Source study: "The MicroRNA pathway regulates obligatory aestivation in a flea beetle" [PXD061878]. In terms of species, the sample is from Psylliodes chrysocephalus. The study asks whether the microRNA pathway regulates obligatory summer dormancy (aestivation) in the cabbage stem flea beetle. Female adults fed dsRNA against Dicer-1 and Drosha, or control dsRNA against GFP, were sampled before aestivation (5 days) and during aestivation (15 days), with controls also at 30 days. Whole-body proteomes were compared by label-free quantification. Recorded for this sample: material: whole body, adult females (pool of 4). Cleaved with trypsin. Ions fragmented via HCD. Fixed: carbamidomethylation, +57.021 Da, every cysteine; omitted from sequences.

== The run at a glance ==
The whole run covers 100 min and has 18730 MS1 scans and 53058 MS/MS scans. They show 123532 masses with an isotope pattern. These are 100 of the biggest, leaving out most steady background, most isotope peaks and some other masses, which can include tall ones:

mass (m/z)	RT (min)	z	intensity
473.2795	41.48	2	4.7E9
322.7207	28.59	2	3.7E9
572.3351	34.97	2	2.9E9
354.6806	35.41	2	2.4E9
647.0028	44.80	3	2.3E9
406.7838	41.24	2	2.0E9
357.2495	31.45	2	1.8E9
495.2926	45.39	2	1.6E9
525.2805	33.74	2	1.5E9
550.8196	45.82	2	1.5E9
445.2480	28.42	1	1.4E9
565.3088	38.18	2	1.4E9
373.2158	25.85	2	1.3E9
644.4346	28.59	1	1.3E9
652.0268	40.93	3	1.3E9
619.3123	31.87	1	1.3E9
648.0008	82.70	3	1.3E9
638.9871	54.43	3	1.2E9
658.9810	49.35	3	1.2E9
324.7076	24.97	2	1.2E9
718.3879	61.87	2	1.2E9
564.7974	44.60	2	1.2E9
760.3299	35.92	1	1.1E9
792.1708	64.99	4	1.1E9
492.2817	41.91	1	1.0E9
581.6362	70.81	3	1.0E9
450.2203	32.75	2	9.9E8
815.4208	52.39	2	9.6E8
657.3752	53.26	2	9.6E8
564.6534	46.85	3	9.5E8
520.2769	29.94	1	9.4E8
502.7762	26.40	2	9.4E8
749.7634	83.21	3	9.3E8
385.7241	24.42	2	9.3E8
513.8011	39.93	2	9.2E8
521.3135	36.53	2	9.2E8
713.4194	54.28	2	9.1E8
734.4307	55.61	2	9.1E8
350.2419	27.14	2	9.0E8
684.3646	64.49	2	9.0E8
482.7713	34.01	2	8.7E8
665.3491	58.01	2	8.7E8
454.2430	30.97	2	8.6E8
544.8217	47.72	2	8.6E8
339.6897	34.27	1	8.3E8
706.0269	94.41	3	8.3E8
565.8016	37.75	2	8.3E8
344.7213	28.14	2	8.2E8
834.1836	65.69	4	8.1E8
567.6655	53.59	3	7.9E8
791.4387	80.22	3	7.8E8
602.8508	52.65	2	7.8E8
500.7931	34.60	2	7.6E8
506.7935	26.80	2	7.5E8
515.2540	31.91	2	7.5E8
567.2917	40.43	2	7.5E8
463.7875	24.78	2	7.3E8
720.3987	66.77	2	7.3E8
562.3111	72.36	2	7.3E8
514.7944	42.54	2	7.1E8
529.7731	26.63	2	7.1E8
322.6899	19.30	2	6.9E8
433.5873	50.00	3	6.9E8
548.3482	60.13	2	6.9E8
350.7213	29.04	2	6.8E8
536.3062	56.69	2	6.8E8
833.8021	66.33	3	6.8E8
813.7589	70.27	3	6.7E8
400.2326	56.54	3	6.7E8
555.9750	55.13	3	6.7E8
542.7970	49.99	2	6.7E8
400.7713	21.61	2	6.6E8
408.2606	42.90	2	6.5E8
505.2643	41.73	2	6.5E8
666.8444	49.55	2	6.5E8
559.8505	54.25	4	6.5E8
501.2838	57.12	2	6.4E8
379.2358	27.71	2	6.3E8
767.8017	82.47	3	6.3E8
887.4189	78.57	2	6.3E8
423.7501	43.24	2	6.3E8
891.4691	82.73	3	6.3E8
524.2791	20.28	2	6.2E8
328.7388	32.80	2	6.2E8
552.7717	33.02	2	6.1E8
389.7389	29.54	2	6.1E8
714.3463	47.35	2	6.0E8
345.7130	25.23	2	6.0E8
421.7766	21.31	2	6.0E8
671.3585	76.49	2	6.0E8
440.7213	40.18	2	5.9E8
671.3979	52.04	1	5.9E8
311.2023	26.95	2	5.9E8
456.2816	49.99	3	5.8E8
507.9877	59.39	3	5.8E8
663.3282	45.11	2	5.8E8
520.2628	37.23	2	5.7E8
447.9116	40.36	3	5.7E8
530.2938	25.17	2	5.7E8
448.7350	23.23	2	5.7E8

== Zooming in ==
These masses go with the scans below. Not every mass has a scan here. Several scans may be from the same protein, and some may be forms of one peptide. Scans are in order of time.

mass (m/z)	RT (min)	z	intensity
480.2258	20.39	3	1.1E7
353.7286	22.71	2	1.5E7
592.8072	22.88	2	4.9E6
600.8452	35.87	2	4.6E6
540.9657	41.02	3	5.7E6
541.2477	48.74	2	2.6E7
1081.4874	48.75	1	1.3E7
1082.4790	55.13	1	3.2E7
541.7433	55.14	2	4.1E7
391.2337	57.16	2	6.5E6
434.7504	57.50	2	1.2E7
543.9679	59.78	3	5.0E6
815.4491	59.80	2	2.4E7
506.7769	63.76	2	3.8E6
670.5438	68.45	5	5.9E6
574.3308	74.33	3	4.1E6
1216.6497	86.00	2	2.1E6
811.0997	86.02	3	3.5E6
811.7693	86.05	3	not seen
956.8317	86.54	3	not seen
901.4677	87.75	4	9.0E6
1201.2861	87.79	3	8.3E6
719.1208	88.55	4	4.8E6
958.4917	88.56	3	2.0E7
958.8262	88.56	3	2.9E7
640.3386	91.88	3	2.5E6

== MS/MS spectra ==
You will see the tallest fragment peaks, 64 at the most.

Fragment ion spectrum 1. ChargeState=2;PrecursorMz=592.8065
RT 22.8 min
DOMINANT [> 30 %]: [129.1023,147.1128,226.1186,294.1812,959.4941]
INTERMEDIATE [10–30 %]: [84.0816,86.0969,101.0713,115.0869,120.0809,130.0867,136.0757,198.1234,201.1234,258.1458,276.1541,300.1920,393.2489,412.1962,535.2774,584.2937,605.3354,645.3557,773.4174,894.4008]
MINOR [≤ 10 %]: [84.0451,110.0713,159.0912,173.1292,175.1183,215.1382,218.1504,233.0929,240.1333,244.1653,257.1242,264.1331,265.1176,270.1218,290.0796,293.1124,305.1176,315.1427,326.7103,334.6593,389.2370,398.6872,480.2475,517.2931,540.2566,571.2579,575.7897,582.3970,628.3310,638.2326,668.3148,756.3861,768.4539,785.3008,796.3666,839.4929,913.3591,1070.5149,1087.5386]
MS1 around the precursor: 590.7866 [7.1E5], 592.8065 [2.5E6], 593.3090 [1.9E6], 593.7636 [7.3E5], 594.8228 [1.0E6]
Ion assignments:
y1 +K	147.1128
y2 +E	276.1541
y3 +I	389.2370
y4 +Q	517.2931
y5 +Q	645.3557
y6 +Q	773.4174
y7 +W	959.4941
y7++	480.2475
y8 +Q	1087.5386
b2 +PQ	226.1186
b3 +W	412.1962
b4 +Q	540.2566
b5 +Q	668.3148
b6 +Q	796.3666
y1-H2O	129.1023
y1-NH3	130.0867
y2-H2O	258.1458
y5-NH3	628.3310
y6-NH3	756.3861
y8-NH3	1070.5149
y8-H2O++	535.2774
a2	198.1234
p-NH3++	584.2937
internal QQ	257.1242
internal QW	315.1427
internal QWQQ	571.2579
immonium E-H2O	84.0451
immonium K-NH3	84.0816
immonium L/I	86.0969
immonium Q	101.0713
immonium W	159.0912
Possible identities:
* PQWQQQIEK 99%

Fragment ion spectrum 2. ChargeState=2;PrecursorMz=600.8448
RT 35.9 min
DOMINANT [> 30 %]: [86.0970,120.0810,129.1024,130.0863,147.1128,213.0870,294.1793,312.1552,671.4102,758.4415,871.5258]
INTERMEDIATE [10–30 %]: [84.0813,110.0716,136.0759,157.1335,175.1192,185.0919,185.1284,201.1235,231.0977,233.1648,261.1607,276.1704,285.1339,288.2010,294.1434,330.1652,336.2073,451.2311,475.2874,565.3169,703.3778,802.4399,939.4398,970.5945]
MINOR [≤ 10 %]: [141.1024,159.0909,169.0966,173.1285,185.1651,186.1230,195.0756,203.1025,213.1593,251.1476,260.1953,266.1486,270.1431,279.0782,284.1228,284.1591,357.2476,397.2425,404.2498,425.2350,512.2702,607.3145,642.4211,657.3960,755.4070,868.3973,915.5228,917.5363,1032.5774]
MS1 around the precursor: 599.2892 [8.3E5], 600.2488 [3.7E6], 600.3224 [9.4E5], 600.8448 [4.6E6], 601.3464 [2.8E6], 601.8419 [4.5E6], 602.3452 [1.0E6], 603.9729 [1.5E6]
Ion assignments:
y1 +K	147.1128
y2 +I	260.1953
y4 +GS	404.2498
y5 +A	475.2874
y7 +PV	671.4102
y7++	336.2073
y8 +S	758.4415
y9 +L	871.5258
y10 +V	970.5945
b2 +ET	231.0977
b3 +V	330.1652
y1-H2O	129.1024
y1-NH3	130.0863
b2-H2O	213.0870
b3-H2O	312.1552
b4-H2O	425.2350
b5-H2O	512.2702
a2	203.1025
internal TV-CO	173.1285
internal SP	185.0919
internal VL-CO	185.1651
internal TV	201.1235
internal VL	213.1593
internal SPV-H2O	266.1486
internal SPV	284.1591
internal VLSP	397.2425
immonium K-NH3	84.0813
immonium L/I	86.0970
Possible identities:
* ETVLSPVAGSIK 99%

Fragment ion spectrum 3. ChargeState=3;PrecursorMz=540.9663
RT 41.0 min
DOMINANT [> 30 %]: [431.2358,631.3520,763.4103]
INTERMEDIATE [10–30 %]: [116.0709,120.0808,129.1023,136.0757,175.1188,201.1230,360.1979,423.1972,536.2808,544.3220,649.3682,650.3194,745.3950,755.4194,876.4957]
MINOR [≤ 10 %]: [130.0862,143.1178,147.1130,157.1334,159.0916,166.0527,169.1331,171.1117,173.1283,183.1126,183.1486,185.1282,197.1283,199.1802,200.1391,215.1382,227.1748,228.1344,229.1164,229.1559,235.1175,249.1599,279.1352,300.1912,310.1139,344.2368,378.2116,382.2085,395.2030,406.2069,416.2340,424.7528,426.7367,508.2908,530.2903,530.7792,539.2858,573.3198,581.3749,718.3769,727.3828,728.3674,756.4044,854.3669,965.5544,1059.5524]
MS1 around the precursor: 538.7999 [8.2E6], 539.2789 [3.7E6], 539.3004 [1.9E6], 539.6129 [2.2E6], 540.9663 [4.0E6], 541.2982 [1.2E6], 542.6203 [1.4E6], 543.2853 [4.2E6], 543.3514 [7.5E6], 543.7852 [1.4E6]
Ion assignments:
y1 +R	175.1188
y3 +GQ	360.1979
y4 +A	431.2358
y5 +I	544.3220
y6 +S	631.3520
y7 +N	745.3950
b2 +ID	229.1164
b4 +GH	423.1972
b5 +I	536.2808
b6 +I	649.3682
b7 +N	763.4103
b7++	382.2085
b8 +I	876.4957
b10++ +NS	539.2858
y7-H2O	727.3828
y7-NH3	728.3674
b10-H2O	1059.5524
b10-H2O++	530.2903
b10-NH3++	530.7792
a2	201.1230
a4	395.2030
a5	508.2908
internal IA-CO	157.1334
internal IA	185.1282
internal II-CO	199.1802
internal IN-CO	200.1391
internal II	227.1748
internal IN	228.1344
internal DGH	310.1139
Possible identities:
* IDGHIININSIAGQR 99%

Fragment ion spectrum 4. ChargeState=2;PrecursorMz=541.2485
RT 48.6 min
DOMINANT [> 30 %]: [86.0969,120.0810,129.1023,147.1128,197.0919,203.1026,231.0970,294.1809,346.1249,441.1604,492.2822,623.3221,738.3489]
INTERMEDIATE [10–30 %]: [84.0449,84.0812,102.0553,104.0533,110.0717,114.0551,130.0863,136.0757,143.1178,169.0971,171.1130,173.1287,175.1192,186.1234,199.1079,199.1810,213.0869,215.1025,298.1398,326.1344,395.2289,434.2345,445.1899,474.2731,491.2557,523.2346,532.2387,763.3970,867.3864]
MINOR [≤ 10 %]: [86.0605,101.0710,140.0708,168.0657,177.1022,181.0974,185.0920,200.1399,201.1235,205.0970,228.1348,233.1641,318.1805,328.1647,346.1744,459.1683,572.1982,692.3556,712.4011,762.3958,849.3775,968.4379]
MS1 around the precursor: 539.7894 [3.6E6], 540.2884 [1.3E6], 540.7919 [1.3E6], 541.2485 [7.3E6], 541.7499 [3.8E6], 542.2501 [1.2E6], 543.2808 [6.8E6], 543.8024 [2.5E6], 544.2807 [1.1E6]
Ion assignments:
y1 +K	147.1128
y2 +F	294.1809
y3 +T	395.2289
y4 +P	492.2822
y5 +M	623.3221
y6 +D	738.3489
y7 +E	867.3864
y8 +T	968.4379
b1 +[Acetyl]-A	114.0551
b2 +T	215.1025
b4 +ED	459.1683
y1-H2O	129.1023
y1-NH3	130.0863
y4-H2O	474.2731
y7-H2O	849.3775
b2-H2O	197.0919
b3-H2O	326.1344
b4-H2O	441.1604
b5-H2O	572.1982
a1	86.0605
p-H2O++	532.2387
internal PT-CO	171.1130
internal PT-H2O	181.0974
internal PT	199.1079
internal TE-CO	203.1026
internal TE-H2O	213.0869
internal TE	231.0970
internal PTF-H2O	328.1647
internal TED	346.1249
internal PTF	346.1744
immonium E-H2O	84.0449
immonium K-NH3	84.0812
immonium E	102.0553
immonium M	104.0533
immonium F	120.0810
Possible identities:
* [Acetyl]-ATEDMPTFK 99%

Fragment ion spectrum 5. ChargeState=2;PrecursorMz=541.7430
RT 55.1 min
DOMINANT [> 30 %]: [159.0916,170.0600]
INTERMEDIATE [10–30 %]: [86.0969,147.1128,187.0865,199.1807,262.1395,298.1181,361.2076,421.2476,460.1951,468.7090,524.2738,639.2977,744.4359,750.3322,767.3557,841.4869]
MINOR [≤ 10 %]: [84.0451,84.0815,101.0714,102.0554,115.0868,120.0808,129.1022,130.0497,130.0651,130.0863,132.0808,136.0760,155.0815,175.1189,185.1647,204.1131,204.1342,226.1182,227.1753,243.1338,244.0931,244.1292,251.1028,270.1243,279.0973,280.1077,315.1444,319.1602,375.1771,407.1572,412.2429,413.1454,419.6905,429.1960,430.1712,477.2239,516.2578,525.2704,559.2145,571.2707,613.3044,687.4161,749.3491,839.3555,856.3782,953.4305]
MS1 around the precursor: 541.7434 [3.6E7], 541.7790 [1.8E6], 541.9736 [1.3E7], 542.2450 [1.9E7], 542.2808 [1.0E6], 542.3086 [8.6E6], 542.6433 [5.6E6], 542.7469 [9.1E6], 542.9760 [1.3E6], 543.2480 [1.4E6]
Ion assignments:
y1 +K	147.1128
y2 +D	262.1395
y3 +V	361.2076
y4 +Y	524.2738
y5 +D	639.2977
y6 +Q	767.3557
y7 +W	953.4305
y7++	477.2239
b1 +[Acetyl]-S	130.0497
b4 +WQD	559.2145
y1-H2O	129.1022
y1-NH3	130.0863
y2-H2O	244.1292
y6-H2O	749.3491
y6-NH3	750.3322
y6-H2O++	375.1771
y7-NH3++	468.7090
b2-H2O	298.1181
a1	102.0554
internal QD	244.0931
internal DY-CO	251.1028
internal DY	279.0973
internal WQ	315.1444
internal QDY	407.1572
internal WQD	430.1712
immonium Q-NH3	84.0451
immonium K-NH3	84.0815
immonium Q	101.0714
immonium Y	136.0760
immonium W	159.0916
Possible identities:
* [Acetyl]-SWQDYVDK 99%

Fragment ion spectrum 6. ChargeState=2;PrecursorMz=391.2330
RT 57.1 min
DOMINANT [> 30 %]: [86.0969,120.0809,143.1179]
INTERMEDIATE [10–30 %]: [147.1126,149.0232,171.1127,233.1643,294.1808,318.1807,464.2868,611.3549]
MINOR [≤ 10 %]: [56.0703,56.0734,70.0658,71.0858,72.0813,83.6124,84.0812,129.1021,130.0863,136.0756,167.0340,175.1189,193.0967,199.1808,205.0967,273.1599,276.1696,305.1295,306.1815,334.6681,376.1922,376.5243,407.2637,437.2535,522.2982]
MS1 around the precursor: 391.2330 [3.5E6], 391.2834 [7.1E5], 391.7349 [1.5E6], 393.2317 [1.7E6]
Ion assignments:
y1 +K	147.1126
y2 +F	294.1808
y3 +I	407.2637
y4 +G	464.2868
y5 +F	611.3549
y5++	306.1815
b2 +GL	171.1127
b3 +F	318.1807
y1-H2O	129.1021
y1-NH3	130.0863
y2-H2O	276.1696
a2	143.1179
internal FG	205.0967
immonium K-NH3	84.0812
immonium L/I	86.0969
immonium F	120.0809
Possible identities:
* GLFGIFK 45%
* GIFGIFK 45%

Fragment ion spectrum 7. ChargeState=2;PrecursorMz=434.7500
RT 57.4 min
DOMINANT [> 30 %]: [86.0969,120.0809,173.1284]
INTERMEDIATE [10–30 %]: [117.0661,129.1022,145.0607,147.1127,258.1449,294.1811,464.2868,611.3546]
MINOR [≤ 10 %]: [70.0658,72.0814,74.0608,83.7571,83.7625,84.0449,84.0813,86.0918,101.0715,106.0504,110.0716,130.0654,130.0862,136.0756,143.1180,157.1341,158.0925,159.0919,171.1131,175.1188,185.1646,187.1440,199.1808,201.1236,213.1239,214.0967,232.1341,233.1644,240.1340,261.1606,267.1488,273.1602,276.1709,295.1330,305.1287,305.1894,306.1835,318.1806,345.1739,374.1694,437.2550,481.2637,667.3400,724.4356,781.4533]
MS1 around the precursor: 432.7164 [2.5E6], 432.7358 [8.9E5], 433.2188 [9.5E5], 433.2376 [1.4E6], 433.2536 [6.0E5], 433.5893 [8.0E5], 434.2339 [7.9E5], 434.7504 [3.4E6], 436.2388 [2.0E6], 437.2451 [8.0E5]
Ion assignments:
y1 +K	147.1127
y2 +F	294.1811
y4 +GI	464.2868
y5 +F	611.3546
y5++	306.1835
y6 +L	724.4356
y7 +G	781.4533
b2 +SG	145.0607
b3 +L	258.1449
y1-H2O	129.1022
y1-NH3	130.0862
y2-H2O	276.1709
b3-H2O	240.1340
a2	117.0661
internal GL-CO	143.1180
internal GL	171.1131
internal LF-CO	233.1644
internal LF	261.1606
internal GLF	318.1806
immonium K-NH3	84.0813
immonium L/I	86.0969
immonium F	120.0809
Possible identities:
* SGLFGIFK 50%
* SGIFGIFK 50%

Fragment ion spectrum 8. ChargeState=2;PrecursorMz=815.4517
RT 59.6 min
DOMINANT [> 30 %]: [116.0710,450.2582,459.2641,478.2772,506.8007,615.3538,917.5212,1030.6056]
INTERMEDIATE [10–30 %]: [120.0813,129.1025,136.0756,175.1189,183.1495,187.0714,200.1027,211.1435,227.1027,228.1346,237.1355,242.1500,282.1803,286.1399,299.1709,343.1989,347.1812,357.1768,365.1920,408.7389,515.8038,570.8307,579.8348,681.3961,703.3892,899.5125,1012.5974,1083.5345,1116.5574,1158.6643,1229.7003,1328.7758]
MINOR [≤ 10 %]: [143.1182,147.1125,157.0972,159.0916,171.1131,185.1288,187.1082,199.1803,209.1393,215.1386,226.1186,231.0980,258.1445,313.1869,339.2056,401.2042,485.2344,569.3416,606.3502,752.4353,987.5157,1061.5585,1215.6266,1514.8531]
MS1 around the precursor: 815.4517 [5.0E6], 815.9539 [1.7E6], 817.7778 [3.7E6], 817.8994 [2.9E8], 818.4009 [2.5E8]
Ion assignments:
y1 +P	116.0710
y4 +VGE	401.2042
b2 +HV	237.1355
b3 +Q	365.1920
b4 +I	478.2772
b6 +PQ	703.3892
b7++ +L	408.7389
b8 +T	917.5212
b8++	459.2641
b9 +I	1030.6056
b9++	515.8038
b10 +Q	1158.6643
b10++	579.8348
b11 +A	1229.7003
b11++	615.3538
b12 +V	1328.7758
y2-H2O	227.1027
b3-H2O	347.1812
b8-H2O	899.5125
b8-H2O++	450.2582
b9-H2O	1012.5974
b9-H2O++	506.8007
b10-H2O++	570.8307
b11-H2O++	606.3502
a2	209.1393
internal VG-CO	129.1025
internal AV-CO	143.1182
internal VG	157.0972
internal AV	171.1131
internal IP-CO	183.1495
internal GE	187.0714
internal QA	200.1027
internal IP	211.1435
internal LT	215.1386
internal PQ	226.1186
internal VQ	228.1346
internal QI	242.1500
internal VGE	286.1399
internal QAV	299.1709
internal IQA	313.1869
internal QIP	339.2056
internal QLT	343.1989
internal AVGE	357.1768
internal PQLTIQ	681.3961
Possible identities:
* HVQIPQLTIQAVGEP 99%

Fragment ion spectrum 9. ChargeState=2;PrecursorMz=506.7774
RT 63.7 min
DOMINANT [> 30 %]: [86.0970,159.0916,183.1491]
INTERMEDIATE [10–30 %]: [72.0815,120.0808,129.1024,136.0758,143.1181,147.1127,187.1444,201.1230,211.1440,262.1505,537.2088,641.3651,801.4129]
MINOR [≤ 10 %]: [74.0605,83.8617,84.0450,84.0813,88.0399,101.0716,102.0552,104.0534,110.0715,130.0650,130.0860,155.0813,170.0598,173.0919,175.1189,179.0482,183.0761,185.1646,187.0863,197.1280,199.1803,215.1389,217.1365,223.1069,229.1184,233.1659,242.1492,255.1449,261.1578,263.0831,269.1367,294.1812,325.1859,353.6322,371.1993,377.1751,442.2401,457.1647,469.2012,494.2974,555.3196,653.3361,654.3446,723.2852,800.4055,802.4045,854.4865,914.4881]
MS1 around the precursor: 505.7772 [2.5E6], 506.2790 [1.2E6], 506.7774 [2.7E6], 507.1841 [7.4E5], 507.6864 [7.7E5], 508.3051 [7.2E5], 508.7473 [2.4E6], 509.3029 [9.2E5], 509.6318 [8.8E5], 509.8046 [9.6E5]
Ion assignments:
y1 +K	147.1127
y2 +F	294.1812
y4 +SI	494.2974
y5 +F	641.3651
y1-H2O	129.1024
y1-NH3	130.0860
b2-H2O	183.0761
a1	102.0552
a2	173.0919
internal AGI	242.1492
immonium E-H2O	84.0450
immonium K-NH3	84.0813
immonium L/I	86.0970
immonium F	120.0808
Possible identities:
* EAGIFSIFK isolated at M+1 60%

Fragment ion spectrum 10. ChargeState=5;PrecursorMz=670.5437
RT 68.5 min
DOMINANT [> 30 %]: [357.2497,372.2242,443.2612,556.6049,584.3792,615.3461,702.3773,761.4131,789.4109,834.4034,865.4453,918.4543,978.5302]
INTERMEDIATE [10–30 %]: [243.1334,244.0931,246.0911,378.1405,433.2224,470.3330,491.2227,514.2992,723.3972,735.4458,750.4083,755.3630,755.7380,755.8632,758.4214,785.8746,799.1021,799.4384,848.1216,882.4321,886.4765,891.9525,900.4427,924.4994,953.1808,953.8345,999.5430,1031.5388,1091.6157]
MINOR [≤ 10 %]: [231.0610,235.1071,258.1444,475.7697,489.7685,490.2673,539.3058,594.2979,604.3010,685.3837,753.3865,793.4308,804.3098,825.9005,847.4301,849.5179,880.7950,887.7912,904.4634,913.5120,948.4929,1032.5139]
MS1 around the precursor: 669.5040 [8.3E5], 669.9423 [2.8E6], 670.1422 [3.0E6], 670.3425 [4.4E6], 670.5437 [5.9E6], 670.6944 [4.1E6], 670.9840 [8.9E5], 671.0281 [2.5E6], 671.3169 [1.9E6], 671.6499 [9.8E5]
Ion assignments:
y10++	584.3792
y15++	913.5120
y17+++ +EV	685.3837
y18+++ +N	723.3972
y19+++ +N	761.4131
y20+++ +L	799.1021
y21+++ +F	848.1216
y22+++ +D	886.4765
y24+++ +SI	953.1808
b2 +NM	246.0911
b7	804.3098
y2-H2O	258.1444
y20+++ 13C	799.4384
Possible identities:
* NMNESIDFLNNEVDKYHDVRPIISIIEK isolated at M+3 75%

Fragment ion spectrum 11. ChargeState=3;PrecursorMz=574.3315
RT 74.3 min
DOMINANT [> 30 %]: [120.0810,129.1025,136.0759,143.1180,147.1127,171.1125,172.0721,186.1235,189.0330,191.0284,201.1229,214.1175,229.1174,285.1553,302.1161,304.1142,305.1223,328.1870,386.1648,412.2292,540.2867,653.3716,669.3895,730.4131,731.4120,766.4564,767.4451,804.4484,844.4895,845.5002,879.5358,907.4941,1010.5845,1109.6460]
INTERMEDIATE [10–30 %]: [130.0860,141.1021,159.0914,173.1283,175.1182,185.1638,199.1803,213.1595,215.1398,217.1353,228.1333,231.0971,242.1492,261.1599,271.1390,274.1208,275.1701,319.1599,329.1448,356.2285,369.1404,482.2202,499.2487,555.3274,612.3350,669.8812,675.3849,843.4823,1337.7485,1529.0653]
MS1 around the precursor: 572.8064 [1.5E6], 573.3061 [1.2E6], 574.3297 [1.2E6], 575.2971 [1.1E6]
Ion assignments:
y1 +K	147.1127
y3 +GA	275.1701
y4 +H	412.2292
y5 +Q	540.2867
y6 +L	653.3716
y7 +L	766.4564
y8 +L	879.5358
y9 +M	1010.5845
y10 +V	1109.6460
y10++	555.3274
y12 +DI	1337.7485
y12++	669.3895
y15++ +GNV	804.4484
b2 +LG	171.1125
b3 +N	285.1553
b5 +VD	499.2487
b6 +I	612.3350
y1-H2O	129.1025
y1-NH3	130.0860
y2-NH3	201.1229
b5-NH3	482.2202
a2	143.1180
internal GN	172.0721
internal IV-CO	185.1638
internal NV-CO	186.1235
internal IV	213.1595
internal NV	214.1175
internal DI	229.1174
internal LQ	242.1492
internal GNV	271.1390
internal VDI	328.1870
internal NVD	329.1448
internal GNVD	386.1648
Possible identities:
* LGNVDIVMLLLQHGAK 99%

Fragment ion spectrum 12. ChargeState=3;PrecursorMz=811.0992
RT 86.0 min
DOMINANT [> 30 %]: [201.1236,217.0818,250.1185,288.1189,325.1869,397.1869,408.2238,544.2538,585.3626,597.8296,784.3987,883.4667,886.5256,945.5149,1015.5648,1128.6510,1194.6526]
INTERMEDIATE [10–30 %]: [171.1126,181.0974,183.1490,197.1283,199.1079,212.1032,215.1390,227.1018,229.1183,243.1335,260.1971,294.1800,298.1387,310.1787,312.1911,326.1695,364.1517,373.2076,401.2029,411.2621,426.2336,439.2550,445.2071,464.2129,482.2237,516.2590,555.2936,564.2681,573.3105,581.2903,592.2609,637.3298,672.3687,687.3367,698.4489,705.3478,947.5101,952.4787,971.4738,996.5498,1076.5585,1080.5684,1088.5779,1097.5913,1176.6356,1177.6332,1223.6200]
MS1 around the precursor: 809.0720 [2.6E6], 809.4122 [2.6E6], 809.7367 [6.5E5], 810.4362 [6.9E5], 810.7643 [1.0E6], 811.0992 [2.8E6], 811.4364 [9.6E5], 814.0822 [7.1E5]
Ion assignments:
y2 +IK	260.1971
y5 +PLD	585.3626
y6 +L	698.4489
y8 +ST	886.5256
y9 +E	1015.5648
y10 +I	1128.6510
b2 +EV	229.1183
b5 +SFE	592.2609
b6 +I	705.3478
b3-H2O	298.1387
b4-H2O	445.2071
b6-H2O	687.3367
a2	201.1236
a5	564.2681
internal TLP-H2O	294.1800
internal TLP	312.1911
internal PLD	326.1695
internal SFE	364.1517
internal ATTV	373.2076
internal LPLD	439.2550
Possible identities:
* EVSFEIPEATTVIESTLPLDIK 90%

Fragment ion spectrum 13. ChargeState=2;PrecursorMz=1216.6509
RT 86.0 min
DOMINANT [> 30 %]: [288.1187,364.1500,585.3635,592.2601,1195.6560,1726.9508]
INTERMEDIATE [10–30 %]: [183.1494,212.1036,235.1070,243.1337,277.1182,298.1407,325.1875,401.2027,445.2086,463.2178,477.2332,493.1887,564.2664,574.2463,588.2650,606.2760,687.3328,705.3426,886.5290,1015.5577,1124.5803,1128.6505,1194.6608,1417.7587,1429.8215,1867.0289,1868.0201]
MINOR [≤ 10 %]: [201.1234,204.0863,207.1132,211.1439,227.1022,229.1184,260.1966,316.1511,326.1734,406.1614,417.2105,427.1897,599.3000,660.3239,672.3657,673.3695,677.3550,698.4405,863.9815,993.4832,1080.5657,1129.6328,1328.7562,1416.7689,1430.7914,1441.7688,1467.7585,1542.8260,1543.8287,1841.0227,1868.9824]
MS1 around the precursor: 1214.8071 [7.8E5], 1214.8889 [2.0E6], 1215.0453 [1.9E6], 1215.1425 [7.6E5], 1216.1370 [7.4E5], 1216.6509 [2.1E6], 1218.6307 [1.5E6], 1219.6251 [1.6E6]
Ion assignments:
y2 +IK	260.1966
y5 +PLD	585.3635
y6 +L	698.4405
y8 +ST	886.5290
y9 +E	1015.5577
y10 +I	1128.6505
y12 +TV	1328.7562
y13 +T	1429.8215
y16 +PEA	1726.9508
y16++	863.9815
b2 +EV	229.1184
b3 +S	316.1511
b4 +F	463.2178
b5 +E	592.2601
b6 +I	705.3426
b3-H2O	298.1407
b4-H2O	445.2086
b5-H2O	574.2463
b6-H2O	687.3328
a2	201.1234
a5	564.2664
a6	677.3550
internal IP-CO	183.1494
internal SF-CO	207.1132
internal IP	211.1439
internal PE	227.1022
internal SF	235.1070
internal EI	243.1337
internal FE	277.1182
internal PLD	326.1734
internal SFE	364.1500
internal SFEI	477.2332
internal PEATTV	599.3000
Possible identities:
* EVSFEIPEATTVIESTLPLDIK isolated at M+1 99%

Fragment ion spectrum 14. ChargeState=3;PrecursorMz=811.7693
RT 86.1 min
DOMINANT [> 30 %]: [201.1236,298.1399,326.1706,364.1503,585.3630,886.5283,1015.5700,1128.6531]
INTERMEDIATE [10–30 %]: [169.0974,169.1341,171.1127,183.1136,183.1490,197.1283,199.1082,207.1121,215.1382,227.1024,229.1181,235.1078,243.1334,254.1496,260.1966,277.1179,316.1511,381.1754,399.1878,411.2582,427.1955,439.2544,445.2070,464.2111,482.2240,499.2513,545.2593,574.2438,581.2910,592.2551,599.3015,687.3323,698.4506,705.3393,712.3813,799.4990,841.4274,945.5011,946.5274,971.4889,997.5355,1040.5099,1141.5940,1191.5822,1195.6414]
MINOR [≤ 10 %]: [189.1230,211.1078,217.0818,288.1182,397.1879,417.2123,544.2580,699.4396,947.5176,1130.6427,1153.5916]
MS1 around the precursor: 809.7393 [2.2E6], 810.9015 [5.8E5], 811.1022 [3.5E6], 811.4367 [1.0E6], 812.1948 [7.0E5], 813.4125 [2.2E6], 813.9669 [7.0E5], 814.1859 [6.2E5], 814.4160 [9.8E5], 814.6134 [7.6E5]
Ion assignments:
y2 +IK	260.1966
y5 +PLD	585.3630
y6 +L	698.4506
y7 +T	799.4990
y8 +S	886.5283
y9 +E	1015.5700
y10 +I	1128.6531
b2 +EV	229.1181
b3 +S	316.1511
b5 +FE	592.2551
b6 +I	705.3393
b2-H2O	211.1078
b3-H2O	298.1399
b4-H2O	445.2070
b5-H2O	574.2438
b6-H2O	687.3323
a2	201.1236
internal TL-H2O	197.1283
internal PE-CO	199.1082
internal SF-CO	207.1121
internal TL	215.1382
internal ES	217.0818
internal PE	227.1024
internal SF	235.1078
internal EI	243.1334
internal FE	277.1179
internal PLD	326.1706
internal SFE	364.1503
internal PEAT	399.1878
internal LPLD	439.2544
internal PEATTV	599.3015
Possible identities:
* EVSFEIPEATTVIESTLPLDIK isolated at M+2 99%

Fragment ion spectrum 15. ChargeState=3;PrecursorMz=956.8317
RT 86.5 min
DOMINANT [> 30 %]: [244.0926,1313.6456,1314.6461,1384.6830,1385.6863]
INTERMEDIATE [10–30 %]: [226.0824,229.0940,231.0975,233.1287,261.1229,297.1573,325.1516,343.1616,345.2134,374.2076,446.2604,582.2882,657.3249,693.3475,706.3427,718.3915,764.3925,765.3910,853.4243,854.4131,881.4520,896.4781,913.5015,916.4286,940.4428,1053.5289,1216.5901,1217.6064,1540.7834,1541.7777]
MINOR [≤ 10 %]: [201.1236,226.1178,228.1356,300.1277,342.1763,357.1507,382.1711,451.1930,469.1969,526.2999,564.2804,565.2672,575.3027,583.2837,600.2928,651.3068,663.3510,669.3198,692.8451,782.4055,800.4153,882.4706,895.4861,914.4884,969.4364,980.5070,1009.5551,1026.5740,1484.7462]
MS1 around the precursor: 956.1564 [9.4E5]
Ion assignments:
y3 +PTK	345.2134
y4 +T	446.2604
y5 +E	575.3027
y6 +M	706.3427
y8 +SF	940.4428
y9 +L	1053.5289
y10 +Y	1216.5901
y11 +P	1313.6456
y11++	657.3249
y12 +A	1384.6830
y12++	692.8451
y14 +GV	1540.7834
b2 +EN	244.0926
b3 +V	343.1616
b6 +GSI	600.2928
b8 +SI	800.4153
b9 +L	913.5015
b10 +I	1026.5740
b2-H2O	226.0824
b3-H2O	325.1516
b4-H2O	382.1711
b6-H2O	582.2882
b7-H2O	669.3198
b8-H2O	782.4055
b9-H2O	895.4861
b9-NH3	896.4781
b10-NH3	1009.5551
internal SI	201.1236
internal IN	228.1356
internal NN	229.0940
internal ET	231.0975
internal PY-CO	233.1287
internal PY	261.1229
internal NNA	300.1277
internal INN	342.1763
internal NNAG	357.1507
internal PYL	374.2076
y12++ 13C	693.3475
y11 13C	1314.6461
y12 13C	1385.6863
y14 13C	1541.7777
Possible identities:
* ENVGSISILINNAGVAPYLSFMETPTK isolated at M+3 98%

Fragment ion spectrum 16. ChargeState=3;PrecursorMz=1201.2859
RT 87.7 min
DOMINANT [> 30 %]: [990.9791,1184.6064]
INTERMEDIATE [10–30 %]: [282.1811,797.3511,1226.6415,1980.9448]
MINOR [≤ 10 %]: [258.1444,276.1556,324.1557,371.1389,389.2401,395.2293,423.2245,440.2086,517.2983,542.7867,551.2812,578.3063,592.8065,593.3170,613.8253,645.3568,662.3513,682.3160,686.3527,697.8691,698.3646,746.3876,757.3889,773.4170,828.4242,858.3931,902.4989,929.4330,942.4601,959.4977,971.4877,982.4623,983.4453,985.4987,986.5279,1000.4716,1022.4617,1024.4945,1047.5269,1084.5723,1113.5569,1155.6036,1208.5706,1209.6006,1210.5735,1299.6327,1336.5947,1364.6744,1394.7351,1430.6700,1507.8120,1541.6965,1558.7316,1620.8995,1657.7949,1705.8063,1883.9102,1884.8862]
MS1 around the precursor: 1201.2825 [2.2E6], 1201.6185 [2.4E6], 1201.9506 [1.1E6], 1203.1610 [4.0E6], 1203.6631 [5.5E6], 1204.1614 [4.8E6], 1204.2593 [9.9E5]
Ion assignments:
y2 +EK	276.1556
y3 +I	389.2401
y4 +Q	517.2983
y5 +Q	645.3568
y6 +Q	773.4170
y7 +W	959.4977
y9 +PQ	1184.6064
y9++	592.8065
y10 +D	1299.6327
y11 +M	1430.6700
y12 +Q	1558.7316
y13 +V	1657.7949
y15 +PE	1883.9102
y15++	942.4601
y16 +P	1980.9448
y16++	990.9791
y17++ +L	1047.5269
b9	985.4987
b10 +V	1084.5723
b11 +A	1155.6036
b12 +A	1226.6415
b14 +PA	1394.7351
b15 +L	1507.8120
b16 +L	1620.8995
y2-H2O	258.1444
y12-NH3	1541.6965
y16-NH3++	982.4623
internal PAL	282.1811
internal PPE	324.1557
internal PPEV	423.2245
internal PPEVQ	551.2812
internal PNLDFV	686.3527
Possible identities:
* LIGDPNLDFVAAPALLPPEVQMDPQWQQQIEK isolated at M+1 99%

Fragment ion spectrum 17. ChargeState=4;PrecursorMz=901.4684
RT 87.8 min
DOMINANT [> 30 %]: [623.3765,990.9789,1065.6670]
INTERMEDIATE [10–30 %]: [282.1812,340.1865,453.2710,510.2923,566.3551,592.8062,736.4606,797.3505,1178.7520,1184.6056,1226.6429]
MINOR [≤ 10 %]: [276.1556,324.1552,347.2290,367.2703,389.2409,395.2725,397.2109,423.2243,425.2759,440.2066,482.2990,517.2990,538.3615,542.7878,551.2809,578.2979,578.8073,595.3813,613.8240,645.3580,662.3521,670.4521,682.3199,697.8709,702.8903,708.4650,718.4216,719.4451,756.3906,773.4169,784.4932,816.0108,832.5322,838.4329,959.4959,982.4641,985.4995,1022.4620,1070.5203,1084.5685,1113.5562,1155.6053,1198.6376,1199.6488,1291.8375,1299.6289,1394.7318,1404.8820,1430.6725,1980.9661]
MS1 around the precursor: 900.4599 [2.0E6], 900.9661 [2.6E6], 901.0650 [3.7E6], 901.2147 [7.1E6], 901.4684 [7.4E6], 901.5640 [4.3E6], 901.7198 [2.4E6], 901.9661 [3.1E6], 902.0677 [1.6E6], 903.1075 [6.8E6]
Ion assignments:
y2 +EK	276.1556
y3 +I	389.2409
y4 +Q	517.2990
y5 +Q	645.3580
y6 +Q	773.4169
y7 +W	959.4959
y9 +PQ	1184.6056
y9++	592.8062
y10 +D	1299.6289
y11 +M	1430.6725
y16	1980.9661
y16++	990.9789
b8	838.4329
b9 +F	985.4995
b10 +V	1084.5685
b11 +A	1155.6053
b12 +A	1226.6429
b14 +PA	1394.7318
y6-NH3	756.3906
y8-NH3	1070.5203
y16-NH3++	982.4641
internal PAL	282.1812
internal PPE	324.1552
internal PPEV	423.2243
internal PPEVQ	551.2809
internal PPEVQM	682.3199
Possible identities:
* LIGDPNLDFVAAPALLPPEVQMDPQWQQQIEK isolated at M+2 99%

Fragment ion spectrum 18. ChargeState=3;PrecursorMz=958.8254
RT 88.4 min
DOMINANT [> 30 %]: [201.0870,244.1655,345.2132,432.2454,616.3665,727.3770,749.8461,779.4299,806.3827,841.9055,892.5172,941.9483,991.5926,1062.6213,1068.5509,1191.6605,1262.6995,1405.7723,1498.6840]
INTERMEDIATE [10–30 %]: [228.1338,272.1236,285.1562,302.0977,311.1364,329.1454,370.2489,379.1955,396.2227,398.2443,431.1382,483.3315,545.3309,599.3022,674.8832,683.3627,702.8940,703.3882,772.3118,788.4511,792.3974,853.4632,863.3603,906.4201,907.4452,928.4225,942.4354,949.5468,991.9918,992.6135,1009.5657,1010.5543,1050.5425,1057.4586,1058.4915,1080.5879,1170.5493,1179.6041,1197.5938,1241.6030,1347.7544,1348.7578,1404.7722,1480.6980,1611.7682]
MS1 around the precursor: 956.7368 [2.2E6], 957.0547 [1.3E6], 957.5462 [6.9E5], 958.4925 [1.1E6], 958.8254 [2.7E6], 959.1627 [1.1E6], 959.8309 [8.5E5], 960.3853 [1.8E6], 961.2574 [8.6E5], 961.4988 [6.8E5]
Ion assignments:
y2 +PK	244.1655
y3 +T	345.2132
y4 +S	432.2454
y5 +L	545.3309
y6 +A	616.3665
y7 +Y	779.4299
y8 +L	892.5172
y10 +AV	1062.6213
y11 +E	1191.6605
y12 +A	1262.6995
b2 +EA	201.0870
b3 +Q	329.1454
b6 +IER	727.3770
b9 +PML	1068.5509
b10 +E	1197.5938
b10++	599.3022
b13 +ADD	1498.6840
b13++	749.8461
b14 +I	1611.7682
b14++	806.3827
b15++ +A	841.9055
b16++ +E	906.4201
b17++ +A	941.9483
b3-H2O	311.1364
b9-H2O	1050.5425
internal AEA	272.1236
internal ADD	302.0977
internal EADD	431.1382
Possible identities:
* EAQIERPMLEADDIAEAVLYALSTPK isolated at M+1 99%

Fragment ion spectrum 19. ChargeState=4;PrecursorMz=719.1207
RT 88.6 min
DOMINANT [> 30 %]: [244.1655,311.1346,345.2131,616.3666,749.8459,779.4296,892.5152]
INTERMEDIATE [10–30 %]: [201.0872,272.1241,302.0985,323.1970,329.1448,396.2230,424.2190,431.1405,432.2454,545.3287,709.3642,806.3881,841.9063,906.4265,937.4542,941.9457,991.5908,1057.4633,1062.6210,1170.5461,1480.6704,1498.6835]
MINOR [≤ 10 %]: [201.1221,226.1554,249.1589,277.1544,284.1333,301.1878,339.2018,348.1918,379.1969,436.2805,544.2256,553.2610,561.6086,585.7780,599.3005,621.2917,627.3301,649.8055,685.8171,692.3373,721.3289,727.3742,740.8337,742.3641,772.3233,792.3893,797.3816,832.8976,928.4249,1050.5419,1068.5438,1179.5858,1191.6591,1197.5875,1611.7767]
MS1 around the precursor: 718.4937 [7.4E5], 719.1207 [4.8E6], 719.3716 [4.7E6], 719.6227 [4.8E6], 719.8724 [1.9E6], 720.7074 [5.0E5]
Ion assignments:
y2 +PK	244.1655
y3 +T	345.2131
y4 +S	432.2454
y5 +L	545.3287
y6 +A	616.3666
y7 +Y	779.4296
y8 +L	892.5152
y9 +V	991.5908
y10 +A	1062.6210
y11 +E	1191.6591
b2 +EA	201.0872
b3 +Q	329.1448
b6 +IER	727.3742
b9 +PML	1068.5438
b10 +E	1197.5875
b10++	599.3005
b12++ +AD	692.3373
b13 +D	1498.6835
b13++	749.8459
b14 +I	1611.7767
b14++	806.3881
b15++ +A	841.9063
b16++ +E	906.4265
b17++ +A	941.9457
y2-H2O	226.1554
b3-H2O	311.1346
b4-H2O	424.2190
b5-H2O	553.2610
b6-H2O	709.3642
b8-H2O	937.4542
b9-H2O	1050.5419
b10-H2O	1179.5858
b13-H2O	1480.6704
b13-H2O++	740.8337
b14-H2O++	797.3816
b15-H2O++	832.8976
internal LS	201.1221
internal LY-CO	249.1589
internal AEA	272.1241
internal LY	277.1544
internal ADD	302.0985
internal LYA	348.1918
internal EADD	431.1405
Possible identities:
* EAQIERPMLEADDIAEAVLYALSTPK 99%

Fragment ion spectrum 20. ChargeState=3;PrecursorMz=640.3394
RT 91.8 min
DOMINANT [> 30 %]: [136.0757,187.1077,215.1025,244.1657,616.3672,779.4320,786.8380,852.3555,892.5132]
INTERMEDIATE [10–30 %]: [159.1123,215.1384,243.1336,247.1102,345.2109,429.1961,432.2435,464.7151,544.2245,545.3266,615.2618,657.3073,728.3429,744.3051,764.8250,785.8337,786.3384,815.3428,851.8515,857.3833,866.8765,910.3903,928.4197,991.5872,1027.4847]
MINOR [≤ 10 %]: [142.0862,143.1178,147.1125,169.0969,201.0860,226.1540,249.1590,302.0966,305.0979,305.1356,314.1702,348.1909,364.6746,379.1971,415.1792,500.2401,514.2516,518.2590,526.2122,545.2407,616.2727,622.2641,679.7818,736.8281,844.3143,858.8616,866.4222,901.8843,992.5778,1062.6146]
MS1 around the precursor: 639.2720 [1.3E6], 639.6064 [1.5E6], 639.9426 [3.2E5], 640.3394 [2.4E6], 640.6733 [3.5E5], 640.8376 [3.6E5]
Compared with scan 19, the neutral mass is about 954.46 Da lighter. Shared peaks include that scan's y3, y4, y5, y6, y7, y8, y9 and y10. Shifted by that mass: scan 19's b10 to 243.1336 (b2 here), b13 to 544.2245 (b5 here), b14 to 657.3073 (b6 here).
Ion assignments:
y1 +K	147.1125
y2 +P	244.1657
y3 +T	345.2109
y4 +S	432.2435
y5 +L	545.3266
y6 +A	616.3672
y7 +Y	779.4320
y8 +L	892.5132
y9 +V	991.5872
y10 +A	1062.6146
b2 +LE	243.1336
b3 +A	314.1702
b4 +D	429.1961
b5 +D	544.2245
b6 +I	657.3073
b7 +A	728.3429
b8 +E	857.3833
b9 +A	928.4197
b10 +V	1027.4847
y2-H2O	226.1540
b5-H2O	526.2122
a2	215.1384
internal EA	201.0860
internal ADD	302.0966
internal LYA	348.1909
internal ADDI	415.1792
immonium Y	136.0757
Possible identities:
* LEADDIAEAVLYALSTPK 99%

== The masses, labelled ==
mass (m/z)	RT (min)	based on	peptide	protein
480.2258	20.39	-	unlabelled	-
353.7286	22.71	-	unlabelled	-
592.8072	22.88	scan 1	PQWQQQIEK	GTP-binding nuclear protein (A0A9P0G8L5)
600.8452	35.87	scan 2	ETVLSPVAGSIK	Ankyrin-2 (A0A9P0CU19)
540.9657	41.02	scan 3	IDGHIININSIAGQR	Farnesol dehydrogenase-like (A0A9P0D275)
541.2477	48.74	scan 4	[Acetyl]-ATEDMPTFK	GTP-binding nuclear protein (A0A9P0G8L5)
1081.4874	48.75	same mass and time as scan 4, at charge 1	[Acetyl]-ATEDMPTFK	GTP-binding nuclear protein (A0A9P0G8L5)
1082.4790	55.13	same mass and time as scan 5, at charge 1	[Acetyl]-SWQDYVDK	Profilin (A0A9P0GK09)
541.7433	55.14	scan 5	[Acetyl]-SWQDYVDK	Profilin (A0A9P0GK09)
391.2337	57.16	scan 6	GLFGIFK (I or L uncertain)	Ankyrin-2 (A0A9P0CU19)
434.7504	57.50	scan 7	SGLFGIFK (I or L uncertain)	Ankyrin-2 (A0A9P0CU19)
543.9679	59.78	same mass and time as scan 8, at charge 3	HVQIPQLTIQAVGEP	Farnesol dehydrogenase-like (A0A9P0D275)
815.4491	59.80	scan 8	HVQIPQLTIQAVGEP	Farnesol dehydrogenase-like (A0A9P0D275)
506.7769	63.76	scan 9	EAGIFSIFK isolated at M+1 (uncertain)	Ankyrin-2 (A0A9P0CU19), if the peptide is right
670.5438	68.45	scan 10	NMNESIDFLNNEVDKYHDVRPIISIIEK isolated at M+3 (uncertain)	Ankyrin-2 (A0A9P0CU19), if the peptide is right
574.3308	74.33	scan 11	LGNVDIVMLLLQHGAK	Ankyrin-2 (A0A9P0CU19)
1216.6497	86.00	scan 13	EVSFEIPEATTVIESTLPLDIK isolated at M+1	Ankyrin-2 (A0A9P0CU19)
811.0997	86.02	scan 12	EVSFEIPEATTVIESTLPLDIK	Ankyrin-2 (A0A9P0CU19)
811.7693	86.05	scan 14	EVSFEIPEATTVIESTLPLDIK isolated at M+2	Ankyrin-2 (A0A9P0CU19)
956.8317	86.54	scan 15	ENVGSISILINNAGVAPYLSFMETPTK isolated at M+3	Farnesol dehydrogenase-like (A0A9P0D275)
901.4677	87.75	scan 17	LIGDPNLDFVAAPALLPPEVQMDPQWQQQIEK isolated at M+2	GTP-binding nuclear protein (A0A9P0G8L5)
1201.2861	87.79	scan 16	LIGDPNLDFVAAPALLPPEVQMDPQWQQQIEK isolated at M+1	GTP-binding nuclear protein (A0A9P0G8L5)
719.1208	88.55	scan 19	EAQIERPMLEADDIAEAVLYALSTPK	Farnesol dehydrogenase-like (A0A9P0D275)
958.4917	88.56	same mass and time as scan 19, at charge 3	EAQIERPMLEADDIAEAVLYALSTPK	Farnesol dehydrogenase-like (A0A9P0D275)
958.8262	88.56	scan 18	EAQIERPMLEADDIAEAVLYALSTPK isolated at M+1	Farnesol dehydrogenase-like (A0A9P0D275)
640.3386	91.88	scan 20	LEADDIAEAVLYALSTPK	Farnesol dehydrogenase-like (A0A9P0D275)

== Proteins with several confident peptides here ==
- Scans 1, 4, 16 and 17: 3 peptides of GTP-binding nuclear protein (PSYICH_LOCUS1538, A0A9P0G8L5). These scans cover residues 2-10 and 166-197 of its 214 residues.
- Scans 2, 6, 7, 11, 12, 13 and 14: 5 peptides of Ankyrin-2 (PSYICH_LOCUS9290, A0A9P0CU19). These scans cover residues 489-504, 2469-2475, 2656-2663, 4156-4167 and 7601-7622 of its 8567 residues. Scans 9 and 10 may belong here too.
- Scans 3, 8, 15, 18, 19 and 20: 5 peptides of Farnesol dehydrogenase-like (PSYICH_LOCUS8683, A0A9P0D275). These scans cover residues 79-105, 134-148 and 212-252 of its 252 residues.